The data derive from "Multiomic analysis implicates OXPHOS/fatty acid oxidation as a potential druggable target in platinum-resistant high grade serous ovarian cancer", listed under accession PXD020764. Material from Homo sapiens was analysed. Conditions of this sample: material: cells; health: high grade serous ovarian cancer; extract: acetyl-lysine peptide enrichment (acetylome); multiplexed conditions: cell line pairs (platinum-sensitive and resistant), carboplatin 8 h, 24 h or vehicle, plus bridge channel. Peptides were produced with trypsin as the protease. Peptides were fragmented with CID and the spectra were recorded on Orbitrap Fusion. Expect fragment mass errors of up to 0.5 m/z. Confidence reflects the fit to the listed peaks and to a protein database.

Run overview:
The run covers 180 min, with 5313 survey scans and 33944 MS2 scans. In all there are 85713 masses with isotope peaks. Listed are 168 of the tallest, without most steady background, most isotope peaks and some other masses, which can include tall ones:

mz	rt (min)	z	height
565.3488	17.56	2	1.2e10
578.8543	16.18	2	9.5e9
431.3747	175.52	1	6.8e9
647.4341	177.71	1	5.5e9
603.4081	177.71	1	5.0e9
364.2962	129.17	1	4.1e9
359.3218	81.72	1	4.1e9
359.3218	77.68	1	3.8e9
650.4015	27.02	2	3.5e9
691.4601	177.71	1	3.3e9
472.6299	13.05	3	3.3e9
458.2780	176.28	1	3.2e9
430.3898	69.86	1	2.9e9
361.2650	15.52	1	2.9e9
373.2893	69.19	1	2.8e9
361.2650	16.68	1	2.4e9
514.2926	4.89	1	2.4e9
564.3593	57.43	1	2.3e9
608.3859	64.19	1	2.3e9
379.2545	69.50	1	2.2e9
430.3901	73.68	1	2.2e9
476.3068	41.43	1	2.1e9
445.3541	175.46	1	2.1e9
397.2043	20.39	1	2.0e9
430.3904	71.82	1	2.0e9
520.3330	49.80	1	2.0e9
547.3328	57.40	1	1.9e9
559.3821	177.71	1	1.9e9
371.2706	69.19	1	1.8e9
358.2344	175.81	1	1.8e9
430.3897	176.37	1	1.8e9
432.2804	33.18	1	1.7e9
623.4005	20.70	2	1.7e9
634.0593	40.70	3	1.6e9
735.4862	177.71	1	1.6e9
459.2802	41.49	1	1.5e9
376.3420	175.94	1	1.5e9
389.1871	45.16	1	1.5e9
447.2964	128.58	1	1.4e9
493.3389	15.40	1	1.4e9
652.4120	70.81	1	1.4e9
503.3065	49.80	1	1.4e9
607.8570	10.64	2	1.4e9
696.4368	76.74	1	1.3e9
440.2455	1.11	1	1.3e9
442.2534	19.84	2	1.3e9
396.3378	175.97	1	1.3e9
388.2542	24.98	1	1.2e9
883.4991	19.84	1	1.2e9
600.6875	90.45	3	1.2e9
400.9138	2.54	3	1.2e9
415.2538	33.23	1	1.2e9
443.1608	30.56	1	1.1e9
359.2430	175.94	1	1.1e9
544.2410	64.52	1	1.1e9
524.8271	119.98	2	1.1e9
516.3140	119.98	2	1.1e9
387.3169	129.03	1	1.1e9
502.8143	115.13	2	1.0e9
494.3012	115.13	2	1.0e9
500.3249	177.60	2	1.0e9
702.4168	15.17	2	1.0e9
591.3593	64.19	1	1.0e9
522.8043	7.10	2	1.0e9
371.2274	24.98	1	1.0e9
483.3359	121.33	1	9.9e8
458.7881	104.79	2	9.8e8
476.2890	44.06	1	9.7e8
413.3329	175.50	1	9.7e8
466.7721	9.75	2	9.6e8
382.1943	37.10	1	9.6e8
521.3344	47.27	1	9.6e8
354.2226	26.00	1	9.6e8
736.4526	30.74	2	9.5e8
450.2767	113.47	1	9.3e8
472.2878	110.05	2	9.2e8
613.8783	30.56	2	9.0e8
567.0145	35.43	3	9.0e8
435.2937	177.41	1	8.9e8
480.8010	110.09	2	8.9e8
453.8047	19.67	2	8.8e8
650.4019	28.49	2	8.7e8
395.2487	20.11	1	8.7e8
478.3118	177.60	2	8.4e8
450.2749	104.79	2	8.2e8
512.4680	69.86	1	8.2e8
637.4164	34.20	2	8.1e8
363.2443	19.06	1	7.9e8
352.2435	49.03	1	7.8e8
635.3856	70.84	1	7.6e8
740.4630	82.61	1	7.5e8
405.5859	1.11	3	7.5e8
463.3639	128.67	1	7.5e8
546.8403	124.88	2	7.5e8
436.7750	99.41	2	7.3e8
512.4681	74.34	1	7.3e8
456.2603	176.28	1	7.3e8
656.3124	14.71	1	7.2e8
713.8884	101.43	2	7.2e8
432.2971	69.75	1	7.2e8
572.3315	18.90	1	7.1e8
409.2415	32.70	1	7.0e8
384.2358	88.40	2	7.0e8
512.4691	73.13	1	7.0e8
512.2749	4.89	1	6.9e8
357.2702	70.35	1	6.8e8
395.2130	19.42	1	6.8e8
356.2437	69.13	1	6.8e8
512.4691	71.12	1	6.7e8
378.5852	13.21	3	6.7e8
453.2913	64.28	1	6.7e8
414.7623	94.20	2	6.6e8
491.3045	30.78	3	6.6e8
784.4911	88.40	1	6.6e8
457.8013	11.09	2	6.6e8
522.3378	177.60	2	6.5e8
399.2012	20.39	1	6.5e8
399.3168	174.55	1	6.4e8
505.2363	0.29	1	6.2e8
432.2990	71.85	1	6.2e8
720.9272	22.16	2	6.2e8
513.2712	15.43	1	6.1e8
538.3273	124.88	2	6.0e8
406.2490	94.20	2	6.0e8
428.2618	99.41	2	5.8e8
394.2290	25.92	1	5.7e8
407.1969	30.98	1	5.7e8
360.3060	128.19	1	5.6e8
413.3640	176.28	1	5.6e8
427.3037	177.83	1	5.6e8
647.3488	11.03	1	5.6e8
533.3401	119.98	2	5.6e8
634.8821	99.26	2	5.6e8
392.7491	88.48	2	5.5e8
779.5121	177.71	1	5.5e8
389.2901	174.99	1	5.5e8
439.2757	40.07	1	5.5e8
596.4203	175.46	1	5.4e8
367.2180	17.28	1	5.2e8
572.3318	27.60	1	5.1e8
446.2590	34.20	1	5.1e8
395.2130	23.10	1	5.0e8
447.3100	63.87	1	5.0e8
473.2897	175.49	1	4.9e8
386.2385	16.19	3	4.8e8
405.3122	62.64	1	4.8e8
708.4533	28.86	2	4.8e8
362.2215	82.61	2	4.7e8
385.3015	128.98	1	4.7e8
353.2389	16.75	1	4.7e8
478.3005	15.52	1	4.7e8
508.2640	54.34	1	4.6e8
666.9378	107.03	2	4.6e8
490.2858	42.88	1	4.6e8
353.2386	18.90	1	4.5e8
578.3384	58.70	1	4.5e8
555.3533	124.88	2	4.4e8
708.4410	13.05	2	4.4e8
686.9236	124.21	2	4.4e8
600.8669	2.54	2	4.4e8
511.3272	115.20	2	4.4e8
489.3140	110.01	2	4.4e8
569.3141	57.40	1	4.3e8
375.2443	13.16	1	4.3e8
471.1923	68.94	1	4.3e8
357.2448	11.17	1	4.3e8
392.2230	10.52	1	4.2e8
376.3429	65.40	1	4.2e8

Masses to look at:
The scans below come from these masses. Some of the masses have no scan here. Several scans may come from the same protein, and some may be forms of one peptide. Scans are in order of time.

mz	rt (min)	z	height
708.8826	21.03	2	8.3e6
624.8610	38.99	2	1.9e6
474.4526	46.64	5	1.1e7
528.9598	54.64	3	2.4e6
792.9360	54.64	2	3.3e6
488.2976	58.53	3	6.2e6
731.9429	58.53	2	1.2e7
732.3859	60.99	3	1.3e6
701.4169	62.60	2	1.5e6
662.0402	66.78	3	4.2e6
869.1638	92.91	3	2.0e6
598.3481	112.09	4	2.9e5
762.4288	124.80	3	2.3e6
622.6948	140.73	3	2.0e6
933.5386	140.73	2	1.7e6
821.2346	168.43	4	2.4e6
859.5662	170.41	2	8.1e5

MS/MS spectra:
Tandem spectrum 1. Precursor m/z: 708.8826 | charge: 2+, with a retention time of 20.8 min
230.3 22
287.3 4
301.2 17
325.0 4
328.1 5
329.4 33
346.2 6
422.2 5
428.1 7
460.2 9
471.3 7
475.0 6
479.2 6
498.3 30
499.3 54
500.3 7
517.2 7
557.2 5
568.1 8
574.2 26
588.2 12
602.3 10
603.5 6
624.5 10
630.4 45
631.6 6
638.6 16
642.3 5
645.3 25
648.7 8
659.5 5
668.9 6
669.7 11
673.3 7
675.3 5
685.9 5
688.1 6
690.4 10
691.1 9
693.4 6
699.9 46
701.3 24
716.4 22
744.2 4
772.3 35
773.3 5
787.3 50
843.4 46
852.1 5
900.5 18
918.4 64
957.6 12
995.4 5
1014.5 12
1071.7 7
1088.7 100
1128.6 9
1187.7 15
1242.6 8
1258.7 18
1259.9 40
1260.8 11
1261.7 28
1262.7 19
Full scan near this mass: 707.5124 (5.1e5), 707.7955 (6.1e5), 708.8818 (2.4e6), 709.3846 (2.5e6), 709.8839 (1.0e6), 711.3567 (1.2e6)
Fragment ions: y4+ = 346.2 | y6+ = 460.2 | y7+ = 517.2 | y8+ = 574.2 | y9+ = 645.3 | y10+ = 716.4 | y11+ = 787.3 | y12+ = 918.4 | y13+ = 1088.7 | b1+ = 329.4 | b2+ = 499.3 | b3+ = 630.4 | b4+ = 701.3 | b5+ = 772.3 | b6+ = 843.4 | b7+ = 900.5 | b8+ = 957.6 | b9+ = 1014.5 | b10+ = 1071.7 | b11+ = 1128.6 | b13+ = 1242.6 | y4-H2O+ = 328.1 | y8-NH3+ = 557.2 | a1+ = 301.2 | a2+ = 471.3 | a3+ = 602.3 | a4+ = 673.3 | precursor-H2O++ = 699.9 | b5+ iso1 = 773.3
Candidate: [+229.1629]-VK[+42.0106]MAAAGGGGGGGR [high]
From: Heterogeneous nuclear ribonucleoprotein L (HNRNPL, P14866)

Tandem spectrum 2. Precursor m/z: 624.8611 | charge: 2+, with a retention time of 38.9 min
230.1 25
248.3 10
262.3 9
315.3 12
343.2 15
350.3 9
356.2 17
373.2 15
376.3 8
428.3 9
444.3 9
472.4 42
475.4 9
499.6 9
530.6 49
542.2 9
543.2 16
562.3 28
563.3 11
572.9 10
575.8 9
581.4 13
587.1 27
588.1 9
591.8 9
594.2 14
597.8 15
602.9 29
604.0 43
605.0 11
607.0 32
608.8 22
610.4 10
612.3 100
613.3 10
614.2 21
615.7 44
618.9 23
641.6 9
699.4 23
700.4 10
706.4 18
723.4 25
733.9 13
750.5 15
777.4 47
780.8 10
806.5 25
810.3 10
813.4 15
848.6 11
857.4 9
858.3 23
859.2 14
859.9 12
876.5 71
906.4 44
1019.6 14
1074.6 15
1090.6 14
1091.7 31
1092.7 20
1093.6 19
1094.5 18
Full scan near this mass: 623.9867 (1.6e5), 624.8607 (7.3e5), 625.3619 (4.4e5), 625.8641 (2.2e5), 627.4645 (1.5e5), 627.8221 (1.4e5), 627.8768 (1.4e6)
Fragment ions: y3+ = 373.2 | y4+ = 543.2 | y5+ = 614.2 | y6+ = 777.4 | y7+ = 906.4 | b1+ = 343.2 | b2+ = 472.4 | b4+ = 706.4 | b5+ = 876.5 | b7+ = 1074.6 | y3-NH3+ = 356.2 | a1+ = 315.3 | a2+ = 444.3 | precursor-H2O++ = 615.7
Candidate: [+229.1629]-IEYAK[+42.0106]PTR [high]
From: Heterogeneous nuclear ribonucleoprotein L (HNRNPL, P14866)

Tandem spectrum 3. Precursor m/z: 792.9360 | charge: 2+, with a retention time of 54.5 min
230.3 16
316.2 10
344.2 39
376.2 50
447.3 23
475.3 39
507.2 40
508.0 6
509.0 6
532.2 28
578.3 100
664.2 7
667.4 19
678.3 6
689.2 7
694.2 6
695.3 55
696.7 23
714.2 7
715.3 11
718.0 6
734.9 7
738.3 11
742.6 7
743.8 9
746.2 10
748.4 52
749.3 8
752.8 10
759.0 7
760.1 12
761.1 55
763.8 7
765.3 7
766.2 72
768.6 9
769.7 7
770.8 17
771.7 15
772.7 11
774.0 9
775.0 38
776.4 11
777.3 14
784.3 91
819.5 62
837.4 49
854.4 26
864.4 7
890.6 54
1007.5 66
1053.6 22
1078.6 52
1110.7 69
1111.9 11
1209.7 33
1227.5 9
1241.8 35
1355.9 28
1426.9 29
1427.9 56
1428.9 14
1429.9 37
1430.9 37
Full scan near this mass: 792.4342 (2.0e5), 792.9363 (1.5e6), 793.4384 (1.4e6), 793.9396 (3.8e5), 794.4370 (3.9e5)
Fragment ions: y1+ = 376.2 | y2+ = 507.2 | y3+ = 578.3 | y4+ = 748.4 | y5+ = 819.5 | y6+ = 890.6 | y7+ = 1053.6 | y8+ = 1110.7 | y9+ = 1241.8 | b1+ = 344.2 | b2+ = 475.3 | b3+ = 532.2 | b4+ = 695.3 | b5+ = 766.2 | b6+ = 837.4 | b7+ = 1007.5 | b8+ = 1078.6 | b9+ = 1209.7 | b4-NH3+ = 678.3 | a1+ = 316.2 | a2+ = 447.3 | a4+ = 667.4 | precursor-H2O++ = 784.3 | y2+ iso1 = 508.0 | y8+ iso1 = 1111.9
Candidate: [+229.1629]-NMGYAAK[+42.0106]AMK[+229.1629] [high]
From: Charged multivesicular body protein 4b (CHMP4B, Q9H444)

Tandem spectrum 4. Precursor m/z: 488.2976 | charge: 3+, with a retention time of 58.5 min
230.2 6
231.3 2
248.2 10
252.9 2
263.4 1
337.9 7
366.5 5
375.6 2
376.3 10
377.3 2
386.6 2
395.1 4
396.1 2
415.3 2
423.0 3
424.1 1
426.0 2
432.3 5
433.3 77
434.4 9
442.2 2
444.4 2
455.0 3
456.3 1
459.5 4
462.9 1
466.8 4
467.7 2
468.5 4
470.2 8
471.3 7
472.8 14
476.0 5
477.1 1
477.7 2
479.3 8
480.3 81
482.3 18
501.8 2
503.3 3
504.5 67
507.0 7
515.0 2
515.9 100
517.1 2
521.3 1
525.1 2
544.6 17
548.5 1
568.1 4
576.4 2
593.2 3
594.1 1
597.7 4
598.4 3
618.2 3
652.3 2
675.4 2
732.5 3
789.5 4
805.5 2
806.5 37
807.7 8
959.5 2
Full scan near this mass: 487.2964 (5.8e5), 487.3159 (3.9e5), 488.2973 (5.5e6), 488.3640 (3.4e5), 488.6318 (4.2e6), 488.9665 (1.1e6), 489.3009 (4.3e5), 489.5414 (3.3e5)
Fragment ions: y1+ = 376.3 | y2+ = 433.3 | y3+ = 504.5 | y5++ = 366.5 | b5+ = 675.4 | b6+ = 732.5 | b7+ = 789.5 | b8+ = 959.5 | b8++ = 480.3 | b9++ = 515.9 | b10++ = 544.6 | precursor-H2O+++ = 482.3 | y1+ iso1 = 377.3 | y2+ iso1 = 434.4
Candidate: [+229.1629]-LFGAGGGK[+42.0106]AGK[+229.1629] [high]
From: Charged multivesicular body protein 4b (CHMP4B, Q9H444)

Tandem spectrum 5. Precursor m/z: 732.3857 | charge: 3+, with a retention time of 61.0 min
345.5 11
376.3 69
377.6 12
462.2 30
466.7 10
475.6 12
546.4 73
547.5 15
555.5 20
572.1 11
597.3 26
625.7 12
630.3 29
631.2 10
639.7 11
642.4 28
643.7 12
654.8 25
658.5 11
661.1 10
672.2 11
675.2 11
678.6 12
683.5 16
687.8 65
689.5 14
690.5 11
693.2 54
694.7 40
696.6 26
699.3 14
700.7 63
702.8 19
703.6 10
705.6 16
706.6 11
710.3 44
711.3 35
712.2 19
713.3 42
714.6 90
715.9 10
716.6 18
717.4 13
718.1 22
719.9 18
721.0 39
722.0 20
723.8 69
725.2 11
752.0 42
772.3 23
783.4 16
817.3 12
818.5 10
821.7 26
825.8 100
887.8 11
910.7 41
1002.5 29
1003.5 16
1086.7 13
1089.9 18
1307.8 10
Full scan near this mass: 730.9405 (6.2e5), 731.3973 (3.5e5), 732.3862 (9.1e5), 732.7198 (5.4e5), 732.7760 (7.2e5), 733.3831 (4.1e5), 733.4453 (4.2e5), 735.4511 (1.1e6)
Fragment ions: y1+ = 376.3 | y2+ = 546.4 | y6++ = 555.5 | y10++ = 783.4 | b4+ = 630.3 | b10++ = 687.8 | b11++ = 752.0 | b12++ = 825.8 | b13++ = 910.7 | y2+ iso1 = 547.5 | b4+ iso1 = 631.2
Candidate: [+229.1629]-ADTLTPEEC[+57.0215]QQFK[+42.0106]K[+229.1629] [high]
From: Septin-7 (SEPTIN7, Q16181)

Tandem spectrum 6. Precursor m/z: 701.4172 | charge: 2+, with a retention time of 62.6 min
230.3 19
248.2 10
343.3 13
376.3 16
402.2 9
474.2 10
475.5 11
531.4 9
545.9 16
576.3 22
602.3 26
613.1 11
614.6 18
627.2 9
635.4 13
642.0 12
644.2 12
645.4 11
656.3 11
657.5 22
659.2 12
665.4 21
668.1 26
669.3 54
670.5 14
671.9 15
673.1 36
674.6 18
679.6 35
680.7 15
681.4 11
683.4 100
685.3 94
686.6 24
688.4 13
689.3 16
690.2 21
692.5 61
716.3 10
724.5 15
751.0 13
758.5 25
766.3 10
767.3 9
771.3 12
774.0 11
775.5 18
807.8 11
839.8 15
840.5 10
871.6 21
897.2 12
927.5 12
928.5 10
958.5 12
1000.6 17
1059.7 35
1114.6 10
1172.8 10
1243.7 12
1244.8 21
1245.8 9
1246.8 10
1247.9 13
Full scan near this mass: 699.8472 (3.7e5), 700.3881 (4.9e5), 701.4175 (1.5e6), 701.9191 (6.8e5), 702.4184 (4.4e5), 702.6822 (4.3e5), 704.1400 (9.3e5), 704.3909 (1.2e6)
Fragment ions: y3+ = 402.2 | y5+ = 644.2 | y8+ = 958.5 | y9+ = 1059.7 | b1+ = 343.3 | b5+ = 758.5 | b7+ = 1000.6 | b8+ = 1114.6 | b3+ or y4+ = 531.4 | y7+ or b6+ = 871.6 | precursor-H2O++ = 692.5
Candidate: [+229.1629]-LTSGK[+42.0106]LENLR [high]
From: Probable ATP-dependent RNA helicase DDX52 (DDX52, Q9Y2R4)

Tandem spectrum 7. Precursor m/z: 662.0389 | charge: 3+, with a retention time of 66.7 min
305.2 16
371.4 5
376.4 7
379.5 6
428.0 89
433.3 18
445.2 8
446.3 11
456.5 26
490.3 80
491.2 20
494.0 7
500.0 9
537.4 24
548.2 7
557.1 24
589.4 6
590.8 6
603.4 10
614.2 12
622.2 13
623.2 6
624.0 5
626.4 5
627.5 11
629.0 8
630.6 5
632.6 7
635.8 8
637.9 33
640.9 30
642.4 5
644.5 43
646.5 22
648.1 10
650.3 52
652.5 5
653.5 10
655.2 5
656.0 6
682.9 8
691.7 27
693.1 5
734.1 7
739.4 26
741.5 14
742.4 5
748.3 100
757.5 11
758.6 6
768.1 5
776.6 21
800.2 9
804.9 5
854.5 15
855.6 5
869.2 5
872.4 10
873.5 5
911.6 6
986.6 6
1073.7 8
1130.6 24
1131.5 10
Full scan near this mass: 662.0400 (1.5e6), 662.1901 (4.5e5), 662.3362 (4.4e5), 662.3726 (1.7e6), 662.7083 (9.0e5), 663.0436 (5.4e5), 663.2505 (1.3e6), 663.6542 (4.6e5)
Fragment ions: y1+ = 376.4 | y2+ = 433.3 | y3+ = 490.3 | y4+ = 603.4 | y6+ = 757.5 | y7++ = 428.0 | y8+ = 911.6 | y8++ = 456.5 | y9++ = 500.0 | y11++ = 622.2 | b6+ = 741.5 | b6++ = 371.4 | b7+ = 872.4 | b8+ = 986.6 | b8++ = 494.0 | b9++ = 537.4 | b10+ = 1130.6 | b11++ = 614.2 | b13++ = 691.7 | b14++ = 748.3 | b15++ = 776.6 | b16++ = 804.9 | y5-H2O+ = 642.4 | y10++ or b10-H2O++ = 557.1 | y7+ or b7-H2O+ = 854.5 | y3+ iso1 = 491.2 | b6+ iso1 = 742.4 | y6+ iso1 = 758.6 | b7+ iso1 = 873.5 | b10+ iso1 = 1131.5
Candidate: [+229.1629]-GGLGGK[+42.0106]MNSGPPGLGGK[+229.1629] [high]
From: Ribosome biogenesis regulatory protein homolog (RRS1, Q15050)

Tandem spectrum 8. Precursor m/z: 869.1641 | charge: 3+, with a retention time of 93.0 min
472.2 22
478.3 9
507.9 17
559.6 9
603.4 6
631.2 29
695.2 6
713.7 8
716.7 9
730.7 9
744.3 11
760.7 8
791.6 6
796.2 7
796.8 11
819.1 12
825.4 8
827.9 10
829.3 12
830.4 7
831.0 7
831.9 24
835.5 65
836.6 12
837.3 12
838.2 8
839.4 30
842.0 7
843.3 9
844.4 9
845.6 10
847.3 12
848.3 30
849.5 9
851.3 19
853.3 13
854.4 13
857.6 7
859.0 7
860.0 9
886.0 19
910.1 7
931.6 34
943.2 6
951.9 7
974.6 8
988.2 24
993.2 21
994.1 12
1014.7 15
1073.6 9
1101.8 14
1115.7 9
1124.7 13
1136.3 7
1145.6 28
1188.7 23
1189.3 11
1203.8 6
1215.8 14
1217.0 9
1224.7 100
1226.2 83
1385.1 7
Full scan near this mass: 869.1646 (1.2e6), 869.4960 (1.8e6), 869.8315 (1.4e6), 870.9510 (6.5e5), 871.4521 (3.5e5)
Fragment ions: y6+ = 835.5 | y9+ = 1203.8 | y13++ = 796.8 | y14++ = 831.9 | y16++ = 931.6 | y17++ = 988.2 | y19++ = 1101.8 | b4+ = 631.2 | b7++ = 472.2 | b8+ = 1014.7 | b8++ = 507.9 | b9+ = 1145.6 | b15++ = 886.0 | b20++ = 1115.7 | y7-NH3+ = 974.6 | y20-H2O++ = 1136.3 | a4+ = 603.4 | b5+ or b20+++ = 744.3 | y6+ iso1 = 836.6
Candidate: [+229.1629]-SSGK[+42.0106]LQAAMASVIVRPSSSTK[+229.1629] [high]
From: Probable JmjC domain-containing histone demethylation protein 2C (JMJD1C, Q15652)

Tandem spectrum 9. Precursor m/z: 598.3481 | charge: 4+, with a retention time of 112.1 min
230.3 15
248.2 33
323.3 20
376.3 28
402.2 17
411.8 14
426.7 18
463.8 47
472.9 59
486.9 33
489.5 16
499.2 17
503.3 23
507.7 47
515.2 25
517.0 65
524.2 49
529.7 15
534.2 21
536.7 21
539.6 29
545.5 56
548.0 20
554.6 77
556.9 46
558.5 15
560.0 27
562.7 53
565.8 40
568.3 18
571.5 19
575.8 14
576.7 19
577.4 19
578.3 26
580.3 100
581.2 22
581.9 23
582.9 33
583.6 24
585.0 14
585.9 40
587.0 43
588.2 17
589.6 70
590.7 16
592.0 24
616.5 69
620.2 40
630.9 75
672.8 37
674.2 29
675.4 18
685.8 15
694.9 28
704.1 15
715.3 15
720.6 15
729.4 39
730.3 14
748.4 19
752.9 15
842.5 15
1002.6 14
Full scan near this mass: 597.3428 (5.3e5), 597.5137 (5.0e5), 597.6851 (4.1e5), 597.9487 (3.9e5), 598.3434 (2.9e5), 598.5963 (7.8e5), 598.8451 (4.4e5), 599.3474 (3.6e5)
Fragment ions: y3+ = 402.2 | y5+ = 616.5 | y6+ = 729.4 | y7+ = 842.5 | y8+ = 1002.6 | y9++ = 565.8 | b7++ = 562.7 | b8++ = 630.9 | b9++ = 694.9 | b9+++ = 463.8 | y4+ or b2+ = 515.2 | y6+ iso1 = 730.3
Candidate: [+229.1629]-RELPVLWHQC[+57.0215]LLTLVQR [fairly high]
From: Bystin (BYSL, Q13895)

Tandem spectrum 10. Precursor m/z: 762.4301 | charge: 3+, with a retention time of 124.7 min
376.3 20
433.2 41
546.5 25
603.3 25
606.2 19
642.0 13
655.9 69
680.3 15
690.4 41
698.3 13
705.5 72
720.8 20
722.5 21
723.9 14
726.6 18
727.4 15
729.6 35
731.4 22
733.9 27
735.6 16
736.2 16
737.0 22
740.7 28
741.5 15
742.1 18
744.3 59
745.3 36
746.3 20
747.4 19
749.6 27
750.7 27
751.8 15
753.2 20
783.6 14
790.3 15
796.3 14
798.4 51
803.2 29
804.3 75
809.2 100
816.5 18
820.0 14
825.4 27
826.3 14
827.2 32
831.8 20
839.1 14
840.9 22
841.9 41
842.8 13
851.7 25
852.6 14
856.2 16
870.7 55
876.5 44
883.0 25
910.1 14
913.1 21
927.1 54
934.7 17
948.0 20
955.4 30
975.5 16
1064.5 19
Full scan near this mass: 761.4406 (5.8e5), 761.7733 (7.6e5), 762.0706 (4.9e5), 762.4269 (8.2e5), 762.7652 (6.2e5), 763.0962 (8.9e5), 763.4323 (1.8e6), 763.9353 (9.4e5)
Fragment ions: y1+ = 376.3 | y2+ = 433.2 | y3+ = 546.5 | y5+ = 690.4 | y7+ = 876.5 | y8+ = 975.5 | b9++ = 655.9 | b10++ = 705.5 | b11++ = 733.9 | b12++ = 798.4 | b13++ = 841.9 | b14++ = 870.7 | b15++ = 927.1 | b16++ = 955.4 | y4+ or y10++ = 603.3
Candidate: [+229.1629]-RGFEFTLMVVGESGLGK[+229.1629] [high]
From: Septin-7 (SEPTIN7, Q16181)

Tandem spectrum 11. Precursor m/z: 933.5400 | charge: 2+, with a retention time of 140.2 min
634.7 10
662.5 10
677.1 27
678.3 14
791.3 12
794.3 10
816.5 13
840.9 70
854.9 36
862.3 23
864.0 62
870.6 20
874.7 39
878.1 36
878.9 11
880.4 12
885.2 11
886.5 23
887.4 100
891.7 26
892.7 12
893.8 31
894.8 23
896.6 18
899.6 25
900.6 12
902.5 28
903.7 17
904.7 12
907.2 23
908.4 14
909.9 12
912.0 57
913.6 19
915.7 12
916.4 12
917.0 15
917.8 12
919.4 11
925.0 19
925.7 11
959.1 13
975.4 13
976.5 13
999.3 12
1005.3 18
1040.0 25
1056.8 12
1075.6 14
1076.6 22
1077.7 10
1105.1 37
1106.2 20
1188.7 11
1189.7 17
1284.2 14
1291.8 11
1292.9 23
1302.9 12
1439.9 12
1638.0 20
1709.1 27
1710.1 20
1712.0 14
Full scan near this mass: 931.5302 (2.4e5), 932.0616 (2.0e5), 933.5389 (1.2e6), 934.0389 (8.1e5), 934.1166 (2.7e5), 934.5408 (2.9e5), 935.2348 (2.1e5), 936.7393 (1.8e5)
Fragment ions: y6+ = 791.3 | y7+ = 862.3 | y9+ = 1076.6 | y11+ = 1291.8 | b4+ = 662.5 | b8+ = 1075.6 | b9+ = 1188.7 | y9+ iso1 = 1077.7
Candidate: [+229.1629]-PTFSQTIALLNIYR [medium]
From: Splicing factor U2AF 35 kDa subunit (U2AF1, Q01081), if the peptide is right

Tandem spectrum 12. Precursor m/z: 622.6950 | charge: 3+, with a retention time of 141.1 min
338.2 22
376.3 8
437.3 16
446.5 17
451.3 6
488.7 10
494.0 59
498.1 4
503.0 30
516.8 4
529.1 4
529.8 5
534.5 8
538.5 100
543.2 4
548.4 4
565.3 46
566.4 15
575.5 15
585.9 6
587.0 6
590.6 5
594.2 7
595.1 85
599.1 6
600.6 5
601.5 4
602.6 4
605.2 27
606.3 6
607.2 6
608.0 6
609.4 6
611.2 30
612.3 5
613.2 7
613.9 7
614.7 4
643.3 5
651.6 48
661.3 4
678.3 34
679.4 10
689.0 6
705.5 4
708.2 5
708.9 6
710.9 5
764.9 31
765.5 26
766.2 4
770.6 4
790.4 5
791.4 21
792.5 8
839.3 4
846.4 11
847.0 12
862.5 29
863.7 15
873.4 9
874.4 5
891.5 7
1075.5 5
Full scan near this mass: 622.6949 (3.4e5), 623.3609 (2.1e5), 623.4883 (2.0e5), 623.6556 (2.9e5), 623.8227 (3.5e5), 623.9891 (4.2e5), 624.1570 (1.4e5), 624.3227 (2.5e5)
Fragment ions: y2+ = 338.2 | y3+ = 451.3 | y4+ = 565.3 | y5+ = 678.3 | y6+ = 791.4 | y7+ = 862.5 | y8++ = 488.7 | y13++ = 770.6 | b5+ = 790.4 | b6+ = 891.5 | b7++ = 503.0 | b8+ = 1075.5 | b8++ = 538.5 | b9++ = 595.1 | b10++ = 651.6 | b12++ = 764.9 | b13++ = 846.4 | y5-NH3+ = 661.3 | b6-H2O+ = 873.4 | b7-H2O++ = 494.0 | y4+ iso1 = 566.4 | y5+ iso1 = 679.4 | y6+ iso1 = 792.5
Candidate: [+229.1629]-PTFSQTIALLNIYR [high]
From: Splicing factor U2AF 35 kDa subunit (U2AF1, Q01081)

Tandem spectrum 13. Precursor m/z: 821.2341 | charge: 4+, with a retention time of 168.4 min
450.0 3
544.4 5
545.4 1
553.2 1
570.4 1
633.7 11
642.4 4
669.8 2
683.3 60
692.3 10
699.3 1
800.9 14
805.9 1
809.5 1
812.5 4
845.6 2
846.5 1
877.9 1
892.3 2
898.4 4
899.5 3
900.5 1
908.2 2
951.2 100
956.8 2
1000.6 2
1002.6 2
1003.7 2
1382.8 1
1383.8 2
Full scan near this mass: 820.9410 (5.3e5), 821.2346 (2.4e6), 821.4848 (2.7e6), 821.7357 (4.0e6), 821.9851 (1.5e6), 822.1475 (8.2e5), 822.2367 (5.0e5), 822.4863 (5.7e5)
Fragment ions: y3+ = 544.4 | y6+ = 898.4 | y6++ = 450.0 | b3+ = 570.4 | b5+ = 812.5 | b11+ = 1382.8 | b11++ = 692.3 | y3+ iso1 = 545.4 | b11+ iso1 = 1383.8
Candidate: [+229.1629]-NLLEISGPETVPLPNVPSIALPSK[+42.0106]PAK[+229.1629] [fairly high]
From: Charged multivesicular body protein 4b (CHMP4B, Q9H444)

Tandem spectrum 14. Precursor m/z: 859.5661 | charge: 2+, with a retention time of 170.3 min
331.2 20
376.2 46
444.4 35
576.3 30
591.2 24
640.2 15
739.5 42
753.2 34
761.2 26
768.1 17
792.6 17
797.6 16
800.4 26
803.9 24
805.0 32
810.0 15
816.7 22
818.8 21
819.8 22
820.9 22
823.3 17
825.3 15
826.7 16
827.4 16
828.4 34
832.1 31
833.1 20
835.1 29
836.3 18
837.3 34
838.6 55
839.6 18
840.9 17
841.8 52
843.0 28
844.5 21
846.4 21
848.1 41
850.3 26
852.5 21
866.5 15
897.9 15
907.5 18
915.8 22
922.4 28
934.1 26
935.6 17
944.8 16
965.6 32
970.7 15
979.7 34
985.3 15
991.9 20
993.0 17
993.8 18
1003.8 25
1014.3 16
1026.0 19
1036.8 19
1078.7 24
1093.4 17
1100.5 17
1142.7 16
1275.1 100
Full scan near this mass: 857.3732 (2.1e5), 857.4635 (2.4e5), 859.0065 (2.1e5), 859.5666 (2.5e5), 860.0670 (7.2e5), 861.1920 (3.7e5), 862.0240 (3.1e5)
Fragment ions: y1+ = 376.2 | y3+ = 576.3 | y4+ = 739.5 | y5+ = 852.5 | y6+ = 965.6 | y7+ = 1078.7 | y9+ = 1275.1 | b1+ = 331.2 | b2+ = 444.4 | b4+ = 640.2 | b6+ = 866.5 | b7+ = 979.7 | b8+ = 1142.7
Candidate: [+229.1629]-TLPVLLLYSIK[+229.1629] [high]
From: Dual E2 ubiquitin-conjugating enzyme/E3 ubiquitin-protein ligase BIRC6 (BIRC6, Q9NR09)

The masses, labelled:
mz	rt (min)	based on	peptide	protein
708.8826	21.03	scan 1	[+229.1629]-VK[+42.0106]MAAAGGGGGGGR	HNRNPL
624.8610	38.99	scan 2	[+229.1629]-IEYAK[+42.0106]PTR	HNRNPL
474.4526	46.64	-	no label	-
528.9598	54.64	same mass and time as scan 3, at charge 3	[+229.1629]-NMGYAAK[+42.0106]AMK[+229.1629]	CHMP4B
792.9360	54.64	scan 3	[+229.1629]-NMGYAAK[+42.0106]AMK[+229.1629]	CHMP4B
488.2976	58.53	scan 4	[+229.1629]-LFGAGGGK[+42.0106]AGK[+229.1629]	CHMP4B
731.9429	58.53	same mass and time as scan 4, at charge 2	[+229.1629]-LFGAGGGK[+42.0106]AGK[+229.1629]	CHMP4B
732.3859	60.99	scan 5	[+229.1629]-ADTLTPEEC[+57.0215]QQFK[+42.0106]K[+229.1629]	SEPTIN7
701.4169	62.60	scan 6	[+229.1629]-LTSGK[+42.0106]LENLR	DDX52
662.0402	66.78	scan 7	[+229.1629]-GGLGGK[+42.0106]MNSGPPGLGGK[+229.1629]	RRS1
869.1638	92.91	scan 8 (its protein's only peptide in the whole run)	[+229.1629]-SSGK[+42.0106]LQAAMASVIVRPSSSTK[+229.1629]	JMJD1C (rests on one peptide)
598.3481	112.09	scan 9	[+229.1629]-RELPVLWHQC[+57.0215]LLTLVQR	BYSL
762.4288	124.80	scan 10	[+229.1629]-RGFEFTLMVVGESGLGK[+229.1629]	SEPTIN7
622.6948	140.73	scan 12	[+229.1629]-PTFSQTIALLNIYR	U2AF1
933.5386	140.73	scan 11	[+229.1629]-PTFSQTIALLNIYR (uncertain)	U2AF1, if the peptide is right
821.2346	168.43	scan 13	[+229.1629]-NLLEISGPETVPLPNVPSIALPSK[+42.0106]PAK[+229.1629]	CHMP4B
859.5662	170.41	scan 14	[+229.1629]-TLPVLLLYSIK[+229.1629]	BIRC6

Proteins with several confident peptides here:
- Scans 1 and 2: 2 peptides of Heterogeneous nuclear ribonucleoprotein L (HNRNPL, P14866). These scans cover residues 33-46 and 265-272 of its 589 residues.
- Scans 3, 4 and 13: 3 peptides of Charged multivesicular body protein 4b (CHMP4B, Q9H444). These scans cover residues 7-17, 108-117 and 179-205 of its 224 residues.
- Scans 5 and 10: 2 peptides of Septin-7 (SEPTIN7, Q16181). These scans cover residues 47-63 and 196-209 of its 437 residues.